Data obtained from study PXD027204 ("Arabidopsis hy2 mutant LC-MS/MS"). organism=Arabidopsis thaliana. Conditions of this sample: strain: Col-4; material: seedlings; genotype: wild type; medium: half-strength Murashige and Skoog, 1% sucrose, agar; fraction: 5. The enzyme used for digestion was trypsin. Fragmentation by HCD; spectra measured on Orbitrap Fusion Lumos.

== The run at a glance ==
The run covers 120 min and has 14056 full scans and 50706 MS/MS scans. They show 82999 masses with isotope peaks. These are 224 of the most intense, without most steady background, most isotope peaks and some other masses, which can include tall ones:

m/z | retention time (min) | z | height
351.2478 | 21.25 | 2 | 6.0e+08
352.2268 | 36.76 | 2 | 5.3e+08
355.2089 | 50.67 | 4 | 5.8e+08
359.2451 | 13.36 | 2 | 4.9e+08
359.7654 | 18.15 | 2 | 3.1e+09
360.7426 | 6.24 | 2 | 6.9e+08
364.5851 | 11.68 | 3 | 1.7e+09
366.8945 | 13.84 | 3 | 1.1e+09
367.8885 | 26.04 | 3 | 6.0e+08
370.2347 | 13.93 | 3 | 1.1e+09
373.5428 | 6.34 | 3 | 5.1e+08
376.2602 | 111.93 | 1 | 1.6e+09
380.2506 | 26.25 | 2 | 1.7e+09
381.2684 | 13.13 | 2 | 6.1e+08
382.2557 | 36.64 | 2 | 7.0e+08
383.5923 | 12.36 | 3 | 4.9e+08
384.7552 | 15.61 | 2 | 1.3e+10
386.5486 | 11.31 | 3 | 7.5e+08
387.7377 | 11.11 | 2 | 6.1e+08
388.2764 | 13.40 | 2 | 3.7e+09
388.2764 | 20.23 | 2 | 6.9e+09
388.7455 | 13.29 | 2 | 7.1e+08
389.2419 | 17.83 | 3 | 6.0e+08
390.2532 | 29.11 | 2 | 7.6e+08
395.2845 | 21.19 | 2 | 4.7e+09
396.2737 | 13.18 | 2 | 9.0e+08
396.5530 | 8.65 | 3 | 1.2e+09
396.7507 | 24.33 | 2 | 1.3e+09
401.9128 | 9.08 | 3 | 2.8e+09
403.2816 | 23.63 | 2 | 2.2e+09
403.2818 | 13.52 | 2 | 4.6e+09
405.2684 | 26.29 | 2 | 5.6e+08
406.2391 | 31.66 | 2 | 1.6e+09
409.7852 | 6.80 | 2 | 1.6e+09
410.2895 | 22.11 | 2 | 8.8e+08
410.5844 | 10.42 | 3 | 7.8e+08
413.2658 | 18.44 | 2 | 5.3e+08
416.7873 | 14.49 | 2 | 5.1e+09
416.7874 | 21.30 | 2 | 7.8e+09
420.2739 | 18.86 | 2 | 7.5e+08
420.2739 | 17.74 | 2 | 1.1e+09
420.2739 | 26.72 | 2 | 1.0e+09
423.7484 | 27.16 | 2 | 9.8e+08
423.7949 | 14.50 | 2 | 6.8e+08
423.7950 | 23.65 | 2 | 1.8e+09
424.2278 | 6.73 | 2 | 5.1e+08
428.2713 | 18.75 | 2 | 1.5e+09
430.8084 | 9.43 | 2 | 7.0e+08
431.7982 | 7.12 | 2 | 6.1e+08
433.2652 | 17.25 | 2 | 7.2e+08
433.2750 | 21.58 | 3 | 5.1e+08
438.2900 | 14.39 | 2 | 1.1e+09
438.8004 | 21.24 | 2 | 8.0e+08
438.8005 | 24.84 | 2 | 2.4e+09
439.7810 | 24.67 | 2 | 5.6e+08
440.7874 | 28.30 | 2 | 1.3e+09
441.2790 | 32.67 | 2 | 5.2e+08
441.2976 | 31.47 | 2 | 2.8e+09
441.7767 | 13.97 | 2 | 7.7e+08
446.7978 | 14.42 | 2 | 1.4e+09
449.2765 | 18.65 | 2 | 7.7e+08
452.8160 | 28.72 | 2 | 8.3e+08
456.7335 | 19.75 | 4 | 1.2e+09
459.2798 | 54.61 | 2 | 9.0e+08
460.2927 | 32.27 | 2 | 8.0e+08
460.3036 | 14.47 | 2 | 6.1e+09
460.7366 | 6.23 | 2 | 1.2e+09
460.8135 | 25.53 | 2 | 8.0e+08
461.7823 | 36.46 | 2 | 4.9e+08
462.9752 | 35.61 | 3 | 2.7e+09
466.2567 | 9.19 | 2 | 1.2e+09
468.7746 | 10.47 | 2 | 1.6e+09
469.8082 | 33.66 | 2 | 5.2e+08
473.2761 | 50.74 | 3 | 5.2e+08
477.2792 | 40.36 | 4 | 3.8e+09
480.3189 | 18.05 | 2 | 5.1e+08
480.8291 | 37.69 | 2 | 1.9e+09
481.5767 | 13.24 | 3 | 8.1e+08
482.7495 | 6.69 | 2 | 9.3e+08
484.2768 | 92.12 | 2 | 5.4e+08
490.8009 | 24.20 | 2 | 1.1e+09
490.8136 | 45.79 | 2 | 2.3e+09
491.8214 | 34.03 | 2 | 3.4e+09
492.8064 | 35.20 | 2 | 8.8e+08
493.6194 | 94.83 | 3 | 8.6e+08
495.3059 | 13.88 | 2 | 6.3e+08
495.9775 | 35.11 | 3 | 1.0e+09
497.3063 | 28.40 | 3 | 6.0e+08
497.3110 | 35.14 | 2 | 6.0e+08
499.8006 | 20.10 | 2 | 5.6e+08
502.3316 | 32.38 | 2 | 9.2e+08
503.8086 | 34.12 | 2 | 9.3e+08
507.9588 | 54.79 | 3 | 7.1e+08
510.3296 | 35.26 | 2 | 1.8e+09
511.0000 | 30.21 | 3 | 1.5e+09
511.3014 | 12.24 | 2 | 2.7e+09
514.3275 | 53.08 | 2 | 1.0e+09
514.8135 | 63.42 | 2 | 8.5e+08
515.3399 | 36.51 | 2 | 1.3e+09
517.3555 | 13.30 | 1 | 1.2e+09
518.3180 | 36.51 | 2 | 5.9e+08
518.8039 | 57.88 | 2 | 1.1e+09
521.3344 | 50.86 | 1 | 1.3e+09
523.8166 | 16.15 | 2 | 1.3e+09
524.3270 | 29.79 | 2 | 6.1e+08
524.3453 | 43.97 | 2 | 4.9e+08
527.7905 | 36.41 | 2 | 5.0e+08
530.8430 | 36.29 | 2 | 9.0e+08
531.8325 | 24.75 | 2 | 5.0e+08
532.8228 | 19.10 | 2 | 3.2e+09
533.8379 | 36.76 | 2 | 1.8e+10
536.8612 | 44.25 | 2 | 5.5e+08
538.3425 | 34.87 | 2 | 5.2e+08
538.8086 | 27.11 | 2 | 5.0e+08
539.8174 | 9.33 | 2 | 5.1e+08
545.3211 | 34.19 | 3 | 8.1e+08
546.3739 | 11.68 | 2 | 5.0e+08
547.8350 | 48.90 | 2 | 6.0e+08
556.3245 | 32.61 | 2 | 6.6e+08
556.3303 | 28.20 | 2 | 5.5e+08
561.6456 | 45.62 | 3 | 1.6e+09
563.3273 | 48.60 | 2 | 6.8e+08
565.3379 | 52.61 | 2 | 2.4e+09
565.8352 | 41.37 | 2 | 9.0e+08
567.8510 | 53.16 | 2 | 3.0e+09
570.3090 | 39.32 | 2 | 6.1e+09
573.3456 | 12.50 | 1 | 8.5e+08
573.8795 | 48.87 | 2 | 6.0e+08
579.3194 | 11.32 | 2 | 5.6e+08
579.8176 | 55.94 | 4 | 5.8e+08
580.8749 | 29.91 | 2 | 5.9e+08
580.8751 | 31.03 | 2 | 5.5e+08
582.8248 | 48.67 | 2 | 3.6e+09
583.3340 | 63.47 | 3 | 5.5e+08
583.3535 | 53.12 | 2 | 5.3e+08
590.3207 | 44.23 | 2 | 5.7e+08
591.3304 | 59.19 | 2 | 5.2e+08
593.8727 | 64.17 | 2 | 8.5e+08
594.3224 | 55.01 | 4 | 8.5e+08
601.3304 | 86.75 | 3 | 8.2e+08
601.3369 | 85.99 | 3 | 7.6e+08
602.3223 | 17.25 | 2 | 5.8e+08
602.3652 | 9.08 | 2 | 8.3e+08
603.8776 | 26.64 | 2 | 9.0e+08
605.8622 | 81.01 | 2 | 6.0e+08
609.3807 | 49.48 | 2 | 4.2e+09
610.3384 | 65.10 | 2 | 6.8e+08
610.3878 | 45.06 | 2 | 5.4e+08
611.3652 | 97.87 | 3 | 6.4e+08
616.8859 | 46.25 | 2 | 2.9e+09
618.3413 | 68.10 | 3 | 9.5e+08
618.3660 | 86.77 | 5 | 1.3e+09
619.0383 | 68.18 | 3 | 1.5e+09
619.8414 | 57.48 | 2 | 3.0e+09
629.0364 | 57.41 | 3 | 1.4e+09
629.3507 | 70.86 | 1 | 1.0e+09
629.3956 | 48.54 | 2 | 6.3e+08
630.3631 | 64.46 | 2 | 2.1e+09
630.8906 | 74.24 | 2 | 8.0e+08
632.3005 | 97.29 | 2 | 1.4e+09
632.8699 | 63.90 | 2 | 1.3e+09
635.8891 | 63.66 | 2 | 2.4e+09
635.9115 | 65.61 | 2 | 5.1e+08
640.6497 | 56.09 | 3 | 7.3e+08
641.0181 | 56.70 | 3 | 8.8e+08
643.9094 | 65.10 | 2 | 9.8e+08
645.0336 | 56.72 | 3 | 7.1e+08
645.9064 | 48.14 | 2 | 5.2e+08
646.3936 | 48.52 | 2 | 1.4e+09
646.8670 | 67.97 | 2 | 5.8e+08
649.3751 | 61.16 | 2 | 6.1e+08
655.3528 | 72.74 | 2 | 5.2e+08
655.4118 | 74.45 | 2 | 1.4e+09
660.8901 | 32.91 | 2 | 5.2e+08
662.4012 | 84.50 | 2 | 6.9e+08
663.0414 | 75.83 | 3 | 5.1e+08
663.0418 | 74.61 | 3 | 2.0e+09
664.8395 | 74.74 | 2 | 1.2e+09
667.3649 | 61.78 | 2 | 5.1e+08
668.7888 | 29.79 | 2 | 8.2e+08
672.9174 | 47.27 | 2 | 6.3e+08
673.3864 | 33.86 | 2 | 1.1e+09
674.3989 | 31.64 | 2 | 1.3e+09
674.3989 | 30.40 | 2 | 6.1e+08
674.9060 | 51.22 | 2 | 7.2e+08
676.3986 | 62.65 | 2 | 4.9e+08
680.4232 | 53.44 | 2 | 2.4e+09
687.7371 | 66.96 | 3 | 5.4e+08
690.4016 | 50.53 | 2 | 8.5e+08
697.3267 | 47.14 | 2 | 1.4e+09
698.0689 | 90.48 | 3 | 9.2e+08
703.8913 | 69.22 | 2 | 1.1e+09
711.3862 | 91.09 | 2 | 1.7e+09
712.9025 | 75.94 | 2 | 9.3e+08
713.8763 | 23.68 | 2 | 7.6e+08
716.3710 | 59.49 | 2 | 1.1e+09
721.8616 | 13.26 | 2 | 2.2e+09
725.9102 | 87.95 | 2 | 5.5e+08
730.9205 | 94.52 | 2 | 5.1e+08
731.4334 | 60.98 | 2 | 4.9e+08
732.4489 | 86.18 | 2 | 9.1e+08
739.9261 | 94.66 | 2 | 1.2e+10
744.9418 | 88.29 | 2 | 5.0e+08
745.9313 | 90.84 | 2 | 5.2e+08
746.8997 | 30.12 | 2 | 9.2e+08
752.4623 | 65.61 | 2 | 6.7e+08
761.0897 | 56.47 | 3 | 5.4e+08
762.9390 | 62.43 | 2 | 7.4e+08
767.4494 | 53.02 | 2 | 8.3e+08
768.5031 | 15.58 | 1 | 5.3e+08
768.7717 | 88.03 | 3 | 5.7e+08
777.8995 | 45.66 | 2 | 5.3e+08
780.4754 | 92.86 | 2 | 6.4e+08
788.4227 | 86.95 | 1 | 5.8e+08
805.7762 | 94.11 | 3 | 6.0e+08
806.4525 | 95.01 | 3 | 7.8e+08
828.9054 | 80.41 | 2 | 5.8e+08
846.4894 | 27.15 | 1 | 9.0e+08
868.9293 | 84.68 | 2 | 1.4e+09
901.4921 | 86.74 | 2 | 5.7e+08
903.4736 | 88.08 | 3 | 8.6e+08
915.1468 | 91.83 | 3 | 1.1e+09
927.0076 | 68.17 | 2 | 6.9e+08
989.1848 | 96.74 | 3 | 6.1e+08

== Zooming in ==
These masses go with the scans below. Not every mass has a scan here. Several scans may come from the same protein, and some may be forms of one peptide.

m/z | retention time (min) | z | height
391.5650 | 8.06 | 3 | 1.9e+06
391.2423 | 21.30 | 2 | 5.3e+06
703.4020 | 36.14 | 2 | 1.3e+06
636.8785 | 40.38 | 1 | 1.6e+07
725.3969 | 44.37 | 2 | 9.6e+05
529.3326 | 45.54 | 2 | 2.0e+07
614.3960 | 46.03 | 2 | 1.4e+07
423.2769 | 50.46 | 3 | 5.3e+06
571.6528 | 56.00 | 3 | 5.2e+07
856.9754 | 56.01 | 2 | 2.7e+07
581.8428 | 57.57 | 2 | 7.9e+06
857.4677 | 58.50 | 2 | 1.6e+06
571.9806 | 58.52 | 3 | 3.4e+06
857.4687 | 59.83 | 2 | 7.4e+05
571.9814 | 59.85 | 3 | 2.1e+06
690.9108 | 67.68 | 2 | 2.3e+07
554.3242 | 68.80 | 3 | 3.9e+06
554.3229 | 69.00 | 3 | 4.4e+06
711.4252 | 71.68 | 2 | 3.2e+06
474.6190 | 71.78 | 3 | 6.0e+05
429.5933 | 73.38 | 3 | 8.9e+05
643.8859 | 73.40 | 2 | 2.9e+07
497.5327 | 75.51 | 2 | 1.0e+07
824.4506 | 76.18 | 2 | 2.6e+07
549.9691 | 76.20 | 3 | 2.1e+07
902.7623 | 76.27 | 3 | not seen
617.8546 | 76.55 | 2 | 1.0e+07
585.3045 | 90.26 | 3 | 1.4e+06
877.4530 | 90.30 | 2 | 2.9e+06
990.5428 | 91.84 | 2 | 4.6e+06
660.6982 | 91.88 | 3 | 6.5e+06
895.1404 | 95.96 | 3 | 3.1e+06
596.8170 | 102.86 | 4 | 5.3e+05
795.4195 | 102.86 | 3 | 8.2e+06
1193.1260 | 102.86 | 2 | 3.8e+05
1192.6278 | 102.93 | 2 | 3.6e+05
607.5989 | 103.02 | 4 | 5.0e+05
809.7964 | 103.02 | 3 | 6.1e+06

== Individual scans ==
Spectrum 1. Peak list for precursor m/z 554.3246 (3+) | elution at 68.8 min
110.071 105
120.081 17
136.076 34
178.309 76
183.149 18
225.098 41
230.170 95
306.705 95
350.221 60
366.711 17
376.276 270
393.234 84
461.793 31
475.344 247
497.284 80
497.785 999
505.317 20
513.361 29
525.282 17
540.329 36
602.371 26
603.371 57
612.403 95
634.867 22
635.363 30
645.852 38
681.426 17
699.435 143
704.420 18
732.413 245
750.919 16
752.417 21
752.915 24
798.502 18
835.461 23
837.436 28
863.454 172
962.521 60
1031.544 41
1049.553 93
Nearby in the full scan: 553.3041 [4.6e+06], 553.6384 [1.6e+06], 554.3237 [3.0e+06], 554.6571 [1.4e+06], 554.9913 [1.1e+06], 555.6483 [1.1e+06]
Best match: (tmt)-YPIEMVSHVK(tmt) (99%)
Source protein: Beta-glucosidase 16 (BGLU16, Q9M1D0)
Fragment assignments: y1 376.276, y2 475.344, b4 732.413, b5 863.454, y4 699.435, imm H 110.071, intact tag 230.170, y3 2+ 306.705, y3 612.403, b7 1049.553, b1 393.234, y4 2+ 350.221, b6 962.521, b3 603.371, int SH 225.098, b7-H2O 1031.544, imm Y 136.076, y9 2+ 13C 635.363, a5 835.461, y9 2+ 634.867, a4 704.420, y5 798.502, y4-H2O 681.426

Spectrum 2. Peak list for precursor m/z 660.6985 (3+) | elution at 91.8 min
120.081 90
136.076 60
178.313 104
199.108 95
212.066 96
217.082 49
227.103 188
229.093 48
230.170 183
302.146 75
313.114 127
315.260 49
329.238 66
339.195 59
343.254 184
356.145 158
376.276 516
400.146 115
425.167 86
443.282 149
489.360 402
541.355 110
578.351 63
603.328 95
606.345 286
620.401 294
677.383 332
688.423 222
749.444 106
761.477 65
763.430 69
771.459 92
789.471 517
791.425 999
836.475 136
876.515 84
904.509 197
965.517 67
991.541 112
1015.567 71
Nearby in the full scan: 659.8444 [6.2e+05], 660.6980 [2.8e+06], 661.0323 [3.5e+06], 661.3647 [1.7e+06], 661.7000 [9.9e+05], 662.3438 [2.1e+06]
Best match: (tmt)-LPTFTPEESEMLK(tmt) (99%)
Source protein: Beta-glucosidase 16 (BGLU16, Q9M1D0)
Fragment assignments: b5 789.471, y1 376.276, y2 489.360, y3 620.401, b4 688.423, int PE 227.103, b1 343.254, intact tag 230.170, int PEE 356.145, y5 836.475, b3 541.355, y4 749.444, int PT 199.108, b5-H2O 771.459, imm F 120.081, b7 1015.567, y6 965.517, a5 761.477, int ES 217.082, a1 315.260

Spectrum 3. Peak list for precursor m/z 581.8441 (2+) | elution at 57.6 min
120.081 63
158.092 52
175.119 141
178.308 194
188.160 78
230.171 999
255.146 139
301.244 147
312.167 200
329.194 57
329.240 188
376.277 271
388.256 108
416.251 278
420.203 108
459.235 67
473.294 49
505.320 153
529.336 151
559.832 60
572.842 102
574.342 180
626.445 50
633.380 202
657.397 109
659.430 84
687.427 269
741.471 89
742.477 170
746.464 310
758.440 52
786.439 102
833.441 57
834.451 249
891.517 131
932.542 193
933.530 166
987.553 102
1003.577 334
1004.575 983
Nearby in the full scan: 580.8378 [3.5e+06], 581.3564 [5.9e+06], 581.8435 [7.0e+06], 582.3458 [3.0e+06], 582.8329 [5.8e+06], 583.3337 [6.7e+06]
Best match: (tmt)-VGSTIFGPR (99%)
Source protein: Pyridoxal phosphate homeostasis protein (F10M23.200, Q9SZ26)
Fragment assignments: intact tag 230.171, b5 687.427, y8 834.451, y3-NH3 312.167, b1 329.240, b4 574.342, a1 301.244, y1 175.119, y2-NH3 255.146, b7 891.517, parent-H2O 2+ 572.842, a5 659.430, y4-NH3 459.235, imm F 120.081, y3 329.194, y1-NH3 158.092, b3 473.294

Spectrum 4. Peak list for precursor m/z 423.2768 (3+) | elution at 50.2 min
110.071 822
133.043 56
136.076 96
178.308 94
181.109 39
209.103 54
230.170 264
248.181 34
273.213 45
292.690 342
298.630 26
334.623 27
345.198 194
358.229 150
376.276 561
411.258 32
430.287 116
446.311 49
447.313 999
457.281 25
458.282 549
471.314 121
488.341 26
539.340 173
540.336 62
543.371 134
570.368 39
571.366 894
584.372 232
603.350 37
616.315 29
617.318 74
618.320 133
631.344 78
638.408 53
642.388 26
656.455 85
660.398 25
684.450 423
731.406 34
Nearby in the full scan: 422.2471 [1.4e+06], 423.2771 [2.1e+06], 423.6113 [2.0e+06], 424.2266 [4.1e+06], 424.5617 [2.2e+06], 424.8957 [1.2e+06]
Best match: (tmt)-DLLLHAK(tmt) (99%)
Source protein: Beta-glucosidase 16 (BGLU16, Q9M1D0)
Fragment assignments: y2 447.313, b3 571.366, imm H 110.071, y1 376.276, b2 458.282, b4 684.450, y3 2+ 292.690, intact tag 230.170, y3 584.372, b1 345.198, a3 543.371, a2 430.287, a4 656.455, int HA 209.103, int HA-CO 181.109, b5 2+ 411.258

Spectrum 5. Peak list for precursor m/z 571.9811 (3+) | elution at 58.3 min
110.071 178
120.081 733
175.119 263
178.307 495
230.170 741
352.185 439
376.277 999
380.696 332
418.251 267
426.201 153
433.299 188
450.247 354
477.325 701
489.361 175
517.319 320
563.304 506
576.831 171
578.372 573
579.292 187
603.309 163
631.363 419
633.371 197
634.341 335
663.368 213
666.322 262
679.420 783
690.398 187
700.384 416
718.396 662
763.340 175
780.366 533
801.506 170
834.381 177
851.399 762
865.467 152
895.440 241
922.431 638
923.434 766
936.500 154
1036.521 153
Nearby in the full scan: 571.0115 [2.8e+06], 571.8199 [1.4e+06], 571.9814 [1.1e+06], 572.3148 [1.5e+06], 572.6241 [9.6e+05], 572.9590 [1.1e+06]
Best match: (tmt)-FAN(deam)AC(cam)GAITTTK(tmt) (95%)
Source protein: Probable fructokinase-1 (At2g31390, Q9SID0) (or a close relative)
Fragment assignments: y1 376.277, y4 679.420, b6 851.399, intact tag 230.170, imm F 120.081, y2 477.325, b7 922.431, y3 578.372, b3 563.304, b4 634.341

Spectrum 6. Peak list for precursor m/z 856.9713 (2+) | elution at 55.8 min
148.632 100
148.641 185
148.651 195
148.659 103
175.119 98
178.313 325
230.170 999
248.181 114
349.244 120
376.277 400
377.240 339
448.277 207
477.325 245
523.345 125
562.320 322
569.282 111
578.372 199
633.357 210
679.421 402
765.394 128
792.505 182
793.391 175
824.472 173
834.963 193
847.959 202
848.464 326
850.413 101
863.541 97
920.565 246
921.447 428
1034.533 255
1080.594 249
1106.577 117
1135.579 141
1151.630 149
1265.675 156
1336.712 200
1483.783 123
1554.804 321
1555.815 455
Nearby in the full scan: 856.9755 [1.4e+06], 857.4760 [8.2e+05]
Relative to scan 5, the neutral mass is about 0.99 Da lighter. Shared peaks include that scan's y1, y2, y3 and y4. Shifted by that mass: scan 5's b3 to 562.320, b4 to 633.357, b6 to 850.413, b7 to 921.447.
Best match: (tmt)-FANAC(cam)GAITTTK(tmt) (99%)
Source protein: Probable fructokinase-1 (At2g31390, Q9SID0) (or a close relative)
Fragment assignments: intact tag 230.170, b7 921.447, y4 679.421, y1 376.277, b1 377.240, parent-NH3 2+ 848.464, b3 562.320, b8 1034.533, y8 1080.594, y7 920.565, y2 477.325, b4 633.357, b2 448.277, y11 1336.712, y3 578.372, y5 792.505, b5 793.391, y10 1265.675, y9 1151.630, b9 1135.579, a5 765.394, a1 349.244, b6 850.413, y6 863.541

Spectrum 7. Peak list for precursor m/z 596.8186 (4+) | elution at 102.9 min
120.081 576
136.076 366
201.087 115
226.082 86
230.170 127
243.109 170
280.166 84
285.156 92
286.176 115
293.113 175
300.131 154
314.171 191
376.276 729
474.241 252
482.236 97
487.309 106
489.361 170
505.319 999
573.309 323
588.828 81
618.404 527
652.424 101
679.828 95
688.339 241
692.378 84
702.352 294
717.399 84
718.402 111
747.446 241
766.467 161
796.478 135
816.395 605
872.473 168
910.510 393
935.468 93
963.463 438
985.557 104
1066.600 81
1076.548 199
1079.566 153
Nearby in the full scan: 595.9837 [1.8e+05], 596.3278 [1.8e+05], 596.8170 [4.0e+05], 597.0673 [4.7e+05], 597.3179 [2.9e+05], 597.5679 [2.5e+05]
Best match: (tmt)-EDVENFINQGVYEIEK(tmt) (99%)
Source protein: Serine protease SPPA, chloroplastic (SPPA, Q9C9C0)
Fragment assignments: y2 505.319, y1 376.276, b5 816.395, imm F 120.081, y3 618.404, b6 963.463, y5 910.510, imm Y 136.076, b3 573.309, b4 702.352, b2 474.241, y4 747.446, b7 1076.548, int YE 293.113, int NQ 243.109, int NQG 300.131, intact tag 230.170, y2-H2O 487.309, a6 935.468, int QGV 285.156, y8-H2O 2+ 588.828, y7 1066.600

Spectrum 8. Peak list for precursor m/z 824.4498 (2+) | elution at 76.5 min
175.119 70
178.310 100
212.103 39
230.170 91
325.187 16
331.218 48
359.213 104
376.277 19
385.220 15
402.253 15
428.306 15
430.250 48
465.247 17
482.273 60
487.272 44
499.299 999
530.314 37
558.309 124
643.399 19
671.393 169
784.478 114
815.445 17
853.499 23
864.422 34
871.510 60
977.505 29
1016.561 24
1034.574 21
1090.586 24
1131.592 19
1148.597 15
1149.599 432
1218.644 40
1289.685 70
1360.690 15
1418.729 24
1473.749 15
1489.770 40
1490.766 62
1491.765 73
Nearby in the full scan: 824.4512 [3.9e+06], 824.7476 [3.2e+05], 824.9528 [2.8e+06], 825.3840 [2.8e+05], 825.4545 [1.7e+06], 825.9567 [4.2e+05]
Best match: (tmt)-EAGALLSYDPNLR (99%)
Source protein: Probable fructokinase-1 (At2g31390, Q9SID0) (or a close relative)
Fragment assignments: y4 499.299, b9 1149.599, b5 671.393, b4 558.309, b6 784.478, b1 359.213, intact tag 230.170, y12 1289.685, y1 175.119, y4-NH3 482.273, b7 871.510, a1 331.218, b2 430.250, b3 487.272, y11 1218.644, int PN 212.103, a4 530.314, y7 864.422, y8 977.505, b8-H2O 1016.561, y9 1090.586, b7-H2O 853.499, b8 1034.574, b9-H2O 1131.592, a5 643.399, parent-H2O 2+ 815.445, int PNL 325.187, b11 1360.690, y3-NH3 385.220

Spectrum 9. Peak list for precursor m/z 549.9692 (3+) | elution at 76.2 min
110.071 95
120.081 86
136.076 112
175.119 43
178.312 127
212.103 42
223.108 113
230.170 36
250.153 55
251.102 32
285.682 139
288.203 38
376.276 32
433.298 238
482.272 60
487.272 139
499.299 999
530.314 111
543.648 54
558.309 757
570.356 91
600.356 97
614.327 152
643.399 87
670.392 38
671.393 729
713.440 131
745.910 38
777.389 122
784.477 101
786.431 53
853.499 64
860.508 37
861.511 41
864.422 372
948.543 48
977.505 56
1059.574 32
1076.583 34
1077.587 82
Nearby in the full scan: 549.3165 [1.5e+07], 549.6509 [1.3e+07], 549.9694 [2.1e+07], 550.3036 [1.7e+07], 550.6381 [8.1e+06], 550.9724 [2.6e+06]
Same neutral mass as scan 8, in a different charge state and at about the same time. Recurring here: that scan's b3, b4, b5, b6, y1, y4, y7 and y8.
Best match: (tmt)-EAGALLSYDPNLR (99%)
Source protein: Probable fructokinase-1 (At2g31390, Q9SID0) (or a close relative)
Fragment assignments: y4 499.299, b4 558.309, b5 671.393, y7 864.422, y5 614.327, b3 487.272, y6 777.389, int SY-CO 223.108, imm Y 136.076, a4 530.314, b6 784.477, a5 643.399, b7-H2O 853.499, y4-NH3 482.272, y8 977.505, y4 2+ 250.153, y1 175.119, int PN 212.103, y2 288.203, intact tag 230.170, int SY 251.102
Probable second peptide in the scan: (tmt)-LEQLFSEHGK(tmt), charge 3, m/z 549.32; its peaks: y1 376.276, y2 433.298, y3 570.356, b3 600.356, b4 713.440, y5 786.431, b5 860.508, b7 1076.583

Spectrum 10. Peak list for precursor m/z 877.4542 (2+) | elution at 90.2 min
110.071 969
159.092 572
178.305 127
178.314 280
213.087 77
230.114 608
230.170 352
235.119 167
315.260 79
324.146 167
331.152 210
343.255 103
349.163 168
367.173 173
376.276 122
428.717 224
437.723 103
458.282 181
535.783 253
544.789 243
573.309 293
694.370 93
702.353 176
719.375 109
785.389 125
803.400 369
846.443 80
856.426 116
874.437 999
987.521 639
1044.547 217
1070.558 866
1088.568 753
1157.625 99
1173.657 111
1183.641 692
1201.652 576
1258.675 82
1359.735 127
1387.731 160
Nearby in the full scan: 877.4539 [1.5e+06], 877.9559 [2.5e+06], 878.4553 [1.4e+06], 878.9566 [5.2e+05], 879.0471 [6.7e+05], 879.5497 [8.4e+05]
Best match: (tmt)-IDDETALTLWHPN (99%)
Source protein: Probable fructokinase-1 (At2g31390, Q9SID0)
Fragment assignments: b6 874.437, imm H 110.071, b8-H2O 1070.558, b8 1088.568, b9-H2O 1183.641, b7 987.521, y2 230.114, b9 1201.652, imm W 159.092, b5 803.400, intact tag 230.170, b3 573.309, b2 458.282, b4 702.353, y3 367.173, y3-H2O 349.163, int WH 324.146, int HP 235.119, b10 1387.731, a10 1359.735, b5-H2O 785.389, b6-H2O 856.426, a9 1173.657, b1 343.255, a6 846.443, a1 315.260, y2-NH3 213.087

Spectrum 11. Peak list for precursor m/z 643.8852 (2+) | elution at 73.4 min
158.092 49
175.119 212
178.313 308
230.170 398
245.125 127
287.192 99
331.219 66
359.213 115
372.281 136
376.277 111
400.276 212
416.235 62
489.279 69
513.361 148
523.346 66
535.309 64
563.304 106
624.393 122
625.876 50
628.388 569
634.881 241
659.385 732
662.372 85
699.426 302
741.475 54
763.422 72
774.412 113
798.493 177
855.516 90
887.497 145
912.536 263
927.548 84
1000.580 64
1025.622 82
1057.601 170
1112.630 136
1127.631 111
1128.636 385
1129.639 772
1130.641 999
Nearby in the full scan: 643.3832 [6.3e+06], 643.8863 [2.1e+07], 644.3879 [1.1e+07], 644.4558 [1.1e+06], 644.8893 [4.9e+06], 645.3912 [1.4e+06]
Best match: (tmt)-GLIDAVGGLSR (99%)
Source protein: Serine protease SPPA, chloroplastic (SPPA, Q9C9C0)
Fragment assignments: y7 659.385, b4 628.388, intact tag 230.170, b5 699.426, b8 912.536, parent-H2O 2+ 634.881, y1 175.119, b2 400.276, b6 798.493, b3 513.361, y9 887.497, a2 372.281, y2-NH3 245.125, y8 774.412, b1 287.192, b7 855.516, b9 1025.622, y5 489.279, y10 1000.580, y1-NH3 158.092
Probable second peptide in the scan: (tmt)-EGFVTFK(tmt), charge 2, m/z 643.38; its peaks: y1 376.277, b2 416.235, y2 523.346, b3 563.304, y3 624.393, b4 662.372, b5 763.422, y6 927.548

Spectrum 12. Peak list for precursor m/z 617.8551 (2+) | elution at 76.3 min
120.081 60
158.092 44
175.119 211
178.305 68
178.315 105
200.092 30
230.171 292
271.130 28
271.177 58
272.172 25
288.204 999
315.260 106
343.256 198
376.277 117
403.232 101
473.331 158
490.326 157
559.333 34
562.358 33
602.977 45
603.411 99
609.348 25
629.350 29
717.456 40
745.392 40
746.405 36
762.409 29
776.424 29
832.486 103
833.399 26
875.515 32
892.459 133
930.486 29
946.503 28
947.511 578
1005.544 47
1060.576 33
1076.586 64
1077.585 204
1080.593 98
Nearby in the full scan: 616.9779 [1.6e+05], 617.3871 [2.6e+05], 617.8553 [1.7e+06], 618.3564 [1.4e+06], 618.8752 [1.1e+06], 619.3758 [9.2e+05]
Best match: (tmt)-IFLNDDLR (95%)
Source protein: Beta-glucosidase 16 (BGLU16, Q9M1D0)
Fragment assignments: y2 288.204, b6 947.511, intact tag 230.171, y1 175.119, b1 343.256, b2 490.326, y7 892.459, a1 315.260, b5 832.486, y3 403.232, b3 603.411, imm F 120.081, y2-NH3 271.177, y1-NH3 158.092, b4 717.456, y6 745.392, b6-NH3 930.486, parent-NH3 2+ 609.348

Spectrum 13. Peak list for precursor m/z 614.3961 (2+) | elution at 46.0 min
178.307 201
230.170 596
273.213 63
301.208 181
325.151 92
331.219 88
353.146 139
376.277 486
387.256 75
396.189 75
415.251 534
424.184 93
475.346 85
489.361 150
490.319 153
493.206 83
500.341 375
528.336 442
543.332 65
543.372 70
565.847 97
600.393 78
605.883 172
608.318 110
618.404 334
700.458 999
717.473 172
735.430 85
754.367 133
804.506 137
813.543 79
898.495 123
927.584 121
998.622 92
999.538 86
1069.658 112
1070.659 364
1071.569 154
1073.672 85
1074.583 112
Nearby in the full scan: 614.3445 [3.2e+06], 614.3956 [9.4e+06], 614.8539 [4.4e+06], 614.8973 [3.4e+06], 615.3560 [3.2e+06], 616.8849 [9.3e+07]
Best match: (tmt)-ANIPLNK(tmt) (99%)
Source protein: Serine protease SPPA, chloroplastic (SPPA, Q9C9C0)
Fragment assignments: y4 700.458, intact tag 230.170, b2 415.251, y1 376.277, b3 528.336, a3 500.341, b1 301.208, parent-NH3 2+ 605.883, y2 490.319, y6 927.584, y5 813.543, a2 387.256, a1 273.213

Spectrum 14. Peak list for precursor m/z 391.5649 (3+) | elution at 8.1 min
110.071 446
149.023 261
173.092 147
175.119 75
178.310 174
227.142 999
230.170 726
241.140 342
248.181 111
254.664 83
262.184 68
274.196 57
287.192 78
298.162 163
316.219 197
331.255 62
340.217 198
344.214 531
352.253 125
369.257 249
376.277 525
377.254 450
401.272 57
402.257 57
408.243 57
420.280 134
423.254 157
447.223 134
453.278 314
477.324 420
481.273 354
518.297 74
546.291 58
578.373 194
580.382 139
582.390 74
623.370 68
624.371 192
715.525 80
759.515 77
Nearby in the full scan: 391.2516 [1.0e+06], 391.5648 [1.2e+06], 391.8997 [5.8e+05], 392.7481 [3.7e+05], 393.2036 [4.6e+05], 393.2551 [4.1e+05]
Best match: (tmt)-GGHNTTK(tmt) (99%)
Source protein: ATP-dependent 6-phosphofructokinase 1 (PFK1, Q9M0F9)
Fragment assignments: intact tag 230.170, b2 344.214, y1 376.277, imm H 110.071, y2 477.324, b3 481.273, b3 2+ 241.140, a3 453.278, a2 316.219, y3 578.373, b4 2+ 298.162, b1 287.192

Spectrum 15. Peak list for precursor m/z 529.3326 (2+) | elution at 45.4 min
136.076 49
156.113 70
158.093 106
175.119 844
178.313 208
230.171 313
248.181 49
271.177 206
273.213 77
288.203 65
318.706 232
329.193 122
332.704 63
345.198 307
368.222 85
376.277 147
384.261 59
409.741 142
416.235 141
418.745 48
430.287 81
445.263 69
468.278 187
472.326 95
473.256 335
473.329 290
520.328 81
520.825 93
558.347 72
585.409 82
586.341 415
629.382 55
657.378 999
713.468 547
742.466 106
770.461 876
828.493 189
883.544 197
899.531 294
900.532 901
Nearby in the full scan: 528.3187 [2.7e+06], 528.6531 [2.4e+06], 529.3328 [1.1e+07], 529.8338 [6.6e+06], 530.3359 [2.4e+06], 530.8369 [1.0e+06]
Best match: (tmt)-DQIAIIR (99%)
Source protein: Serine protease SPPA, chloroplastic (SPPA, Q9C9C0)
Fragment assignments: b4 657.378, b5 770.461, y1 175.119, y6 713.468, b3 586.341, b2 473.256, intact tag 230.171, b1 345.198, y2-NH3 271.177, b6 883.544, y1-NH3 158.093, a5 742.466, y4 472.326, parent-NH3 2+ 520.825, y5 585.409, parent-H2O 2+ 520.328, a3 558.347, a2 445.263, y2 288.203, y3-NH3 384.261, a4 629.382

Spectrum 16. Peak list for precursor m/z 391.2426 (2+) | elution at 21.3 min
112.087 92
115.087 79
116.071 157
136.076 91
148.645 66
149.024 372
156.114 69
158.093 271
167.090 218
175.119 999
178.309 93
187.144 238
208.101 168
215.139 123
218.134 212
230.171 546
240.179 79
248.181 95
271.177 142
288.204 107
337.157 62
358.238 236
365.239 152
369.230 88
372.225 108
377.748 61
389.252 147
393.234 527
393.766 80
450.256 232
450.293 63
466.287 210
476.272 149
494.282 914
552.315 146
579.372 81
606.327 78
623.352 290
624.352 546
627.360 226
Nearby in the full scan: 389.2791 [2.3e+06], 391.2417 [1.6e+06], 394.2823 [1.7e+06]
Best match: unassigned

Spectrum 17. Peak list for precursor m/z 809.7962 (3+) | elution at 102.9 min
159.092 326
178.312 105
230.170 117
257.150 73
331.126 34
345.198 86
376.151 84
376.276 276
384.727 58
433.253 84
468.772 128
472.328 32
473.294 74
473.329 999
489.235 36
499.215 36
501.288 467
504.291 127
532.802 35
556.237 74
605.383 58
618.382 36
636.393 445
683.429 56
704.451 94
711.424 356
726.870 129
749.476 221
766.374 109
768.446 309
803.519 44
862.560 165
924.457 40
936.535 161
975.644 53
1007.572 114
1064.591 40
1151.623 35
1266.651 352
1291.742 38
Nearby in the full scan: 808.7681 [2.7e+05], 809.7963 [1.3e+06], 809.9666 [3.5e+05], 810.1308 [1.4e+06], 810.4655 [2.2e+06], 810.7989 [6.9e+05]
Best match: (tmt)-N(deam)GVPIGPAAGSDWLLIYPK(tmt) (99%)
Source protein: Beta-glucosidase 16 (BGLU16, Q9M1D0)
Fragment assignments: y2 473.329, b3 501.288, y3 636.393, b5 711.424, b12 1266.651, imm W 159.092, b6 768.446, y1 376.276, y4 749.476, y5 862.560, b8 936.535, intact tag 230.170, b9 1007.572, b1 345.198, a3 473.294, a5 683.429, y6 975.644, b10 1064.591, int PAAGSD 499.215, y3-H2O 618.382, b11 1151.623, int AGSD 331.126

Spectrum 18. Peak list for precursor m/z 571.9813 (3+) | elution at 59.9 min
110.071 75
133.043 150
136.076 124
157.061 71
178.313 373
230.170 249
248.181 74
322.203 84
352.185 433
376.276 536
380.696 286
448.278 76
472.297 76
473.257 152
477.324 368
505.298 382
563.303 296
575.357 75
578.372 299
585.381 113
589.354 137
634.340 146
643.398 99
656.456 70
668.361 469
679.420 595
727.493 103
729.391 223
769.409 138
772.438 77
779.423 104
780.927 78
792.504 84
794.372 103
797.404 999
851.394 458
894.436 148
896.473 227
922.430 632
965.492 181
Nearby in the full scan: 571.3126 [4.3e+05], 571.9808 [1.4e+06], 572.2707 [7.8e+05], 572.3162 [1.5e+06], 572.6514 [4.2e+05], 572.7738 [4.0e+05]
Same precursor as scan 5, but 2 min later. The peaks in common include scan 5's b3, b4, b6, b7, y1, y2, y3 and y4.
Best match: (tmt)-FAN(deam)AC(cam)GAITTTK(tmt) (99%)
Source protein: Probable fructokinase-1 (At2g31390, Q9SID0) (or a close relative)
Fragment assignments: b7 922.430, y4 679.420, y1 376.276, b6 851.394, y2 477.324, y3 578.372, b3 563.303, intact tag 230.170, imm C(cam) 133.043, a7 894.436, b4 634.340, b5 794.372, y5 792.504, b2 448.278

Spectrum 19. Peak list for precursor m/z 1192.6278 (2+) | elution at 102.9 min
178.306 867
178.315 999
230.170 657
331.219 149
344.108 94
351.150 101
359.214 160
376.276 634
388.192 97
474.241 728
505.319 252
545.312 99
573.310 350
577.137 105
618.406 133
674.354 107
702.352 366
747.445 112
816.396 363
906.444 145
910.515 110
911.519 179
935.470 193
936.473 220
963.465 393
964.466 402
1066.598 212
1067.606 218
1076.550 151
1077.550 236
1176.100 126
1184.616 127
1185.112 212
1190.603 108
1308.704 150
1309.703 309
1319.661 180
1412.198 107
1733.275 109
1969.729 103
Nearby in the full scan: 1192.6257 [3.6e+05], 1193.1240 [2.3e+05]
The same neutral mass as scan 7, at another charge and at about the same time. Recurring here: scan 7's b6, b7, y1, y2, y3, y4, y5 and y7.
Best match: (tmt)-EDVENFINQGVYEIEK(tmt) (99%)
Source protein: Serine protease SPPA, chloroplastic (SPPA, Q9C9C0)
Fragment assignments: b2 474.241, intact tag 230.170, y1 376.276, b6 13C 964.466, b6 963.465, b4 702.352, b5 816.396, b3 573.310, y2 505.319, a6 13C 936.473, y7 13C 1067.606, y7 1066.598, a6 935.470, b1 359.214, b7 1076.550, y9 1308.704, a1 331.219, y3 618.406, y4 747.445, y5 910.515, b8 1190.603, a4 674.354, a3 545.312

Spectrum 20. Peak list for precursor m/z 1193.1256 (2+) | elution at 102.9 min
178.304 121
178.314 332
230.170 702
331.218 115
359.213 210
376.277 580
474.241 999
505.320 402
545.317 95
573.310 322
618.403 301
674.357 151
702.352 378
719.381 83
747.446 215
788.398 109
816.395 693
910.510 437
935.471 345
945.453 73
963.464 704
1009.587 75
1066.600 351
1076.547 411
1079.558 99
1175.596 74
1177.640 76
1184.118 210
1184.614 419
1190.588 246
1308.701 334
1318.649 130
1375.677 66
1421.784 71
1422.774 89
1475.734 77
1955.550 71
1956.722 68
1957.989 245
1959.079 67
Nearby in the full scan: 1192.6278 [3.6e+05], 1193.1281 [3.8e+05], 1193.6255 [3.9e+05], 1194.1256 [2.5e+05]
Best match: (tmt)-EDVENFINQGVYEIEK(tmt) isolated at M+1 (99%)
Source protein: Serine protease SPPA, chloroplastic (SPPA, Q9C9C0)
Fragment assignments: b2 474.241, b6 963.464, intact tag 230.170, b5 816.395, y1 376.277, y5 910.510, parent-NH3 2+ 13C 1184.614, b7 1076.547, y2 505.320, b4 702.352, y7 1066.600, a6 935.471, y9 1308.701, b3 573.310, y3 618.403, b8 1190.588, y4 747.446, b1 359.213, parent-NH3 2+ 1184.118, a4 674.357, b9 1318.649, a1 331.218, a5 788.398, a3 545.317, y8-NH3 1177.640, y6 1009.587, b6-H2O 945.453, y10 1421.784, b10 1375.677

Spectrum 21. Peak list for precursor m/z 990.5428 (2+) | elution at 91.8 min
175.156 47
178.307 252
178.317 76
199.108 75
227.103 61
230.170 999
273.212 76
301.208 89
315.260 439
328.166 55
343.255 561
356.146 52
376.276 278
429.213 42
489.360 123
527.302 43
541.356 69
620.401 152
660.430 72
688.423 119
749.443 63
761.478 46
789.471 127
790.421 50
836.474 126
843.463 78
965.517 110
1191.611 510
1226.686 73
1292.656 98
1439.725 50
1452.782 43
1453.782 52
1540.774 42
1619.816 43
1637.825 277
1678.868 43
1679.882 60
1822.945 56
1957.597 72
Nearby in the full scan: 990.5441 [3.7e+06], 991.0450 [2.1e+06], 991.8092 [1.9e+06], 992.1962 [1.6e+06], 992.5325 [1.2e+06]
Same neutral mass as scan 2, in a different charge state and at about the same time. Recurring here: that scan's b4, b5, y1, y2, y3, y4, y5 and y6.
Best match: (tmt)-LPTFTPEESEMLK(tmt) (99%)
Source protein: Beta-glucosidase 16 (BGLU16, Q9M1D0)
Fragment assignments: intact tag 230.170, b1 343.255, y8 1191.611, a1 315.260, y1 376.276, y12 1637.825, y3 620.401, b5 789.471, y5 836.474, y2 489.360, b4 688.423, y6 965.517, y9 1292.656, int PT 199.108, a4 660.430, b3 541.356, y4 749.443, int PE 227.103, int PEE 356.146, y10 1439.725, a5 761.478, y12-H2O 1619.816, y11 1540.774

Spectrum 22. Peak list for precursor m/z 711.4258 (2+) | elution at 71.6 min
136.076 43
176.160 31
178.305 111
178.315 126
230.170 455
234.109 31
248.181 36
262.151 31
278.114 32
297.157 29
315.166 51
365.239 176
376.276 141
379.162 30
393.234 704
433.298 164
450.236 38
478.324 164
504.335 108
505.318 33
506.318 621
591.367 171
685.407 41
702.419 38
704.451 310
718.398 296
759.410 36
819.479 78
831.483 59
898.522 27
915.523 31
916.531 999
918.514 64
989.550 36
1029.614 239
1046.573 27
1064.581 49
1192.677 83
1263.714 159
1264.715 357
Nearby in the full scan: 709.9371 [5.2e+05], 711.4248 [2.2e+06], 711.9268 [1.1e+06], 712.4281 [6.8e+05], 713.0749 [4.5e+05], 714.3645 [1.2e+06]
Best match: (tmt)-YLPDLSAGK(tmt) (99%)
Source protein: Pentatricopeptide repeat-containing protein At3g13150 (At3g13150, Q9LK58)
Fragment assignments: y7 916.531, b1 393.234, b2 506.318, intact tag 230.170, y5 704.451, b4 718.398, y8 1029.614, a1 365.239, y4 591.367, a2 478.324, y2 433.298, y1 376.276, y3 504.335, y6 819.479, b6 918.514, b5 831.483, imm Y 136.076, parent-H2O 2+ 702.419, b7 989.550, b8 1046.573, y7-H2O 898.522

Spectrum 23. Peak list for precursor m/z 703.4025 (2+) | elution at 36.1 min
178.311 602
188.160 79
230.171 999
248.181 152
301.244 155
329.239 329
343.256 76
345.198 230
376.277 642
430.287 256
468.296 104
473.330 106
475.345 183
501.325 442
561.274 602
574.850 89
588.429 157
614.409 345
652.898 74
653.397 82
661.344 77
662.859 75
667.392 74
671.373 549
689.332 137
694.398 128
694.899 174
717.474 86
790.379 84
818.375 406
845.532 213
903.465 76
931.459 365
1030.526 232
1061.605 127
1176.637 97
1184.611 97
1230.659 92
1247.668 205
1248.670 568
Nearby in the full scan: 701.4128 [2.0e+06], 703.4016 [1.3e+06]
Best match: (tmt)-DTDQELVK(tmt) (99%)
Source protein: Ubiquitin-like domain-containing CTD phosphatase (At4g06599, Q8W3M6)
Fragment assignments: intact tag 230.171, y1 376.277, b3 561.274, b5 818.375, b6 931.459, b7 1030.526, b1 345.198, y5 845.532, y2 475.345, parent-H2O 2+ 13C 694.899, y3 588.429, b4 689.332, parent-H2O 2+ 694.398, y7 1061.605, y4 717.474, a5 790.379, a6 903.465

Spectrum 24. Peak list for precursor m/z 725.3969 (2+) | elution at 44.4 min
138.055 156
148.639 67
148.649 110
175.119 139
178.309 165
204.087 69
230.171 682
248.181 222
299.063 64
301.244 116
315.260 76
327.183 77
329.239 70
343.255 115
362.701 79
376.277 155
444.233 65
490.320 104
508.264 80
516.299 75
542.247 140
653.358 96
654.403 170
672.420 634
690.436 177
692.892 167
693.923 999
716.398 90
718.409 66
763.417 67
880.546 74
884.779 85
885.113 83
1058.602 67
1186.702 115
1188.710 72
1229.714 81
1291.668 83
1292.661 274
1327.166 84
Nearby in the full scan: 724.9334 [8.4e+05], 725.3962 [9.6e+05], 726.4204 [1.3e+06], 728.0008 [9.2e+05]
Best match: (tmt)-SAQHAYQLFR (90%)
Source protein: Serine protease SPPA, chloroplastic (SPPA, Q9C9C0)
Fragment assignments: intact tag 230.171, y1 175.119, b4 653.358, b7 2+ 508.264, b5 2+ 362.701, b3 516.299, b6 2+ 444.233

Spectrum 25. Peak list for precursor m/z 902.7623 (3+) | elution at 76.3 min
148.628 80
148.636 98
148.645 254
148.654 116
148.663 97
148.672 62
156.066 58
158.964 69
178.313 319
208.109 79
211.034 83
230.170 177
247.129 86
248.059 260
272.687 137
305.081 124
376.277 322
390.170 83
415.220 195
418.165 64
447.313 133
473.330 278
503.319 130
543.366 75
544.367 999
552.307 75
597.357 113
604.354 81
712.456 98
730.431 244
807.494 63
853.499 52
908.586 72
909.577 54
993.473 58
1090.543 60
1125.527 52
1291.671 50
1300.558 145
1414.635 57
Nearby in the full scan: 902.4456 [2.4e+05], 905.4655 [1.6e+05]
Best match: no reliable match

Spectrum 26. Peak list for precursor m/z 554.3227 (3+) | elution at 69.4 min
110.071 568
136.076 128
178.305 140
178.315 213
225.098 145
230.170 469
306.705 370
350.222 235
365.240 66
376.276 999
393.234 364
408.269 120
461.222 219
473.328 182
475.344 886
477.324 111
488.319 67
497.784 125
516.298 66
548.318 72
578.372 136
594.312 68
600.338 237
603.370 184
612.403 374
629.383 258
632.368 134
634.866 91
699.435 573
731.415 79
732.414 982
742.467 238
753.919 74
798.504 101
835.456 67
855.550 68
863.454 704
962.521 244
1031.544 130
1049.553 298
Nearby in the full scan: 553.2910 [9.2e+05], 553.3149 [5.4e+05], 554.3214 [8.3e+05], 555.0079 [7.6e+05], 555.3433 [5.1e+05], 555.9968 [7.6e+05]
Same precursor as scan 1. Shared peaks include scan 1's y1, y2, y3, y3 2+, y4, y4 2+, y5 and y9 2+.
Best match: (tmt)-YPIEMVSHVK(tmt) (99%)
Source protein: Beta-glucosidase 16 (BGLU16, Q9M1D0)
Fragment assignments: y1 376.276, b4 732.414, y2 475.344, b5 863.454, y4 699.435, imm H 110.071, intact tag 230.170, y3 612.403, y3 2+ 306.705, b1 393.234, b7 1049.553, b6 962.521, y4 2+ 350.222, b3 603.370, int SH 225.098, b7-H2O 1031.544, imm Y 136.076, y5 798.504, y9 2+ 634.866, parent-H2O 3+ 548.318, a5 835.456, a1 365.240

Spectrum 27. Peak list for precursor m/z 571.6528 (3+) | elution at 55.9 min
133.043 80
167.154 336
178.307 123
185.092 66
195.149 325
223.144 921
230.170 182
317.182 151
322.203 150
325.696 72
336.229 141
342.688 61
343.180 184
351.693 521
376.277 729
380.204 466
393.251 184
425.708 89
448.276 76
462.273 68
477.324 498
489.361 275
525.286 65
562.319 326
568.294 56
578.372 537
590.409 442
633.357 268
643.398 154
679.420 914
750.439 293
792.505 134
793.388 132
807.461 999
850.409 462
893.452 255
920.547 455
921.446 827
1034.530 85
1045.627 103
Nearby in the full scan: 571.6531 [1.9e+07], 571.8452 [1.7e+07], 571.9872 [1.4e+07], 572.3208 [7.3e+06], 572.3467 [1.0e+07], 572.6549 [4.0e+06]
Same neutral mass as scan 6, at another charge and at about the same time. Shared peaks include that scan's b6, b7, b8, y1, y2, y3, y4 and y5.
Best match: (tmt)-FANAC(cam)GAITTTK(tmt) (99%)
Source protein: Probable fructokinase-1 (At2g31390, Q9SID0) (or a close relative)
Fragment assignments: y4 679.420, b7 921.446, y1 376.277, y3 578.372, y2 477.324, b6 850.409, b3 562.319, b4 633.357, a7 893.452, intact tag 230.170, y5 792.505, b5 793.388, b8 1034.530, imm C(cam) 133.043, b2 448.276

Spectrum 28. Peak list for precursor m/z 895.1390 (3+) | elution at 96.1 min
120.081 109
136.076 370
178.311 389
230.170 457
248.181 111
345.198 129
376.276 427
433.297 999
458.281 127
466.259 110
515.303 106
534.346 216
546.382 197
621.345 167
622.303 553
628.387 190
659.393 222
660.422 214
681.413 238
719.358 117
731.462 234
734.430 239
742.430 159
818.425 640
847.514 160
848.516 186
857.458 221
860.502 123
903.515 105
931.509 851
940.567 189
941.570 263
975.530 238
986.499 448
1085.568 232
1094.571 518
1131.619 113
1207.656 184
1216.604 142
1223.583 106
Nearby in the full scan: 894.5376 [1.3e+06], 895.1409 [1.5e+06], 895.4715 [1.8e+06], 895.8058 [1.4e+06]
Best match: (tmt)-YNDPVLYITEN(deam)GVDEANIGK(tmt) (50%) / (tmt)-YNDPVLYITENGVDEANIGK(tmt) isolated at M+1 (40%)
A deamidated peptide is hard to tell from a heavier isotope of the unmodified one.
Source protein: Beta-glucosidase 16 (BGLU16, Q9M1D0)
Fragment assignments, taking the likeliest candidate: y2 433.297, b6 931.509, b5 818.425, b3 622.303, b7 1094.571, intact tag 230.170, y1 376.276, imm Y 136.076, y7 975.530, y5 731.462, y4 660.422, y3 546.382, b8 1207.656, y6 860.502, b4 719.358, y9 1131.619, a6 903.515

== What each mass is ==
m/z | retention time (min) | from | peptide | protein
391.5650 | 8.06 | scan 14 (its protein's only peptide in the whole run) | (tmt)-GGHNTTK(tmt) | PFK1 (rests on one peptide)
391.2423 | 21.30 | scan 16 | not assigned | -
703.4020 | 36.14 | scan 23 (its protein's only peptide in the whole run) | (tmt)-DTDQELVK(tmt) | At4g06599 (rests on one peptide)
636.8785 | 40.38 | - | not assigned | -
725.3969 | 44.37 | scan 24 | (tmt)-SAQHAYQLFR | SPPA
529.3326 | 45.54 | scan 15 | (tmt)-DQIAIIR | SPPA
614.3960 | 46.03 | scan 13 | (tmt)-ANIPLNK(tmt) | SPPA
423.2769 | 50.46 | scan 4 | (tmt)-DLLLHAK(tmt) | BGLU16
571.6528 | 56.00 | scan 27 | (tmt)-FANAC(cam)GAITTTK(tmt) | At2g31390 (or a close relative)
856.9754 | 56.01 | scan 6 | (tmt)-FANAC(cam)GAITTTK(tmt) | At2g31390 (or a close relative)
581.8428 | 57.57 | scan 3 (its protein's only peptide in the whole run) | (tmt)-VGSTIFGPR | F10M23.200 (rests on one peptide)
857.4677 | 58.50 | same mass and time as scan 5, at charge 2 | (tmt)-FAN(deam)AC(cam)GAITTTK(tmt) | At2g31390 (or a close relative)
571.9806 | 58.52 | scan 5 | (tmt)-FAN(deam)AC(cam)GAITTTK(tmt) | At2g31390 (or a close relative)
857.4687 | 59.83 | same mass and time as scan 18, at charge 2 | (tmt)-FAN(deam)AC(cam)GAITTTK(tmt) | At2g31390 (or a close relative)
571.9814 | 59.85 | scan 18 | (tmt)-FAN(deam)AC(cam)GAITTTK(tmt) | At2g31390 (or a close relative)
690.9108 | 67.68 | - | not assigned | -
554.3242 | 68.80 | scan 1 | (tmt)-YPIEMVSHVK(tmt) | BGLU16
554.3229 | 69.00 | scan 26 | (tmt)-YPIEMVSHVK(tmt) | BGLU16
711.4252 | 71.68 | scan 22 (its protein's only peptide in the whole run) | (tmt)-YLPDLSAGK(tmt) | At3g13150 (rests on one peptide)
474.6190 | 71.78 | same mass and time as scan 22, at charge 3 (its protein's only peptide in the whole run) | (tmt)-YLPDLSAGK(tmt) | At3g13150 (rests on one peptide)
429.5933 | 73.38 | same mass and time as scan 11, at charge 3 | (tmt)-GLIDAVGGLSR | SPPA
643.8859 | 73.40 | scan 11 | (tmt)-GLIDAVGGLSR | SPPA
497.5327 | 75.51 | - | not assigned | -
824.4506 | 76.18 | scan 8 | (tmt)-EAGALLSYDPNLR | At2g31390 (or a close relative)
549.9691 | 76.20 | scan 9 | (tmt)-EAGALLSYDPNLR | At2g31390 (or a close relative)
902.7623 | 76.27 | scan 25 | not assigned | -
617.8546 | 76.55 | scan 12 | (tmt)-IFLNDDLR | BGLU16
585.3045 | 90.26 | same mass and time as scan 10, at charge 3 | (tmt)-IDDETALTLWHPN | At2g31390
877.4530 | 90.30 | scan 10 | (tmt)-IDDETALTLWHPN | At2g31390
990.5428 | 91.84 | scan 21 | (tmt)-LPTFTPEESEMLK(tmt) | BGLU16
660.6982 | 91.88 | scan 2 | (tmt)-LPTFTPEESEMLK(tmt) | BGLU16
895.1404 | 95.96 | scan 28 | (tmt)-YNDPVLYITEN(deam)GVDEANIGK(tmt) (uncertain) | BGLU16
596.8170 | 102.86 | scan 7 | (tmt)-EDVENFINQGVYEIEK(tmt) | SPPA
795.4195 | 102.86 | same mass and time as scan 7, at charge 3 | (tmt)-EDVENFINQGVYEIEK(tmt) | SPPA
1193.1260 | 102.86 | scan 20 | (tmt)-EDVENFINQGVYEIEK(tmt) isolated at M+1 | SPPA
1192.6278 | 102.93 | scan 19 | (tmt)-EDVENFINQGVYEIEK(tmt) | SPPA
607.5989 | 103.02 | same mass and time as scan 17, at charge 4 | (tmt)-N(deam)GVPIGPAAGSDWLLIYPK(tmt) | BGLU16
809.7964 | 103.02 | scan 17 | (tmt)-N(deam)GVPIGPAAGSDWLLIYPK(tmt) | BGLU16

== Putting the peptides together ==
- Scans 1, 2, 4, 12, 17, 21, 26 and 28: 6 peptides of Beta-glucosidase 16 (BGLU16, Q9M1D0). These scans cover residues 307-316, 320-332, 373-391, 395-401 and 404-431 of its 514 residues.
- Scans 5, 6, 8, 9, 10, 18 and 27: 3 peptides of Probable fructokinase-1 (At2g31390, Q9SID0). These scans cover residues 162-174, 214-226 and 294-305 of its 325 residues. 2 of the peptides could also come from a close relative.
- Scans 7, 11, 13, 15, 19, 20 and 24: 5 peptides of Serine protease SPPA, chloroplastic (SPPA, Q9C9C0). These scans cover residues 304-319, 374-380, 533-542, 574-584 and 593-599 of its 677 residues.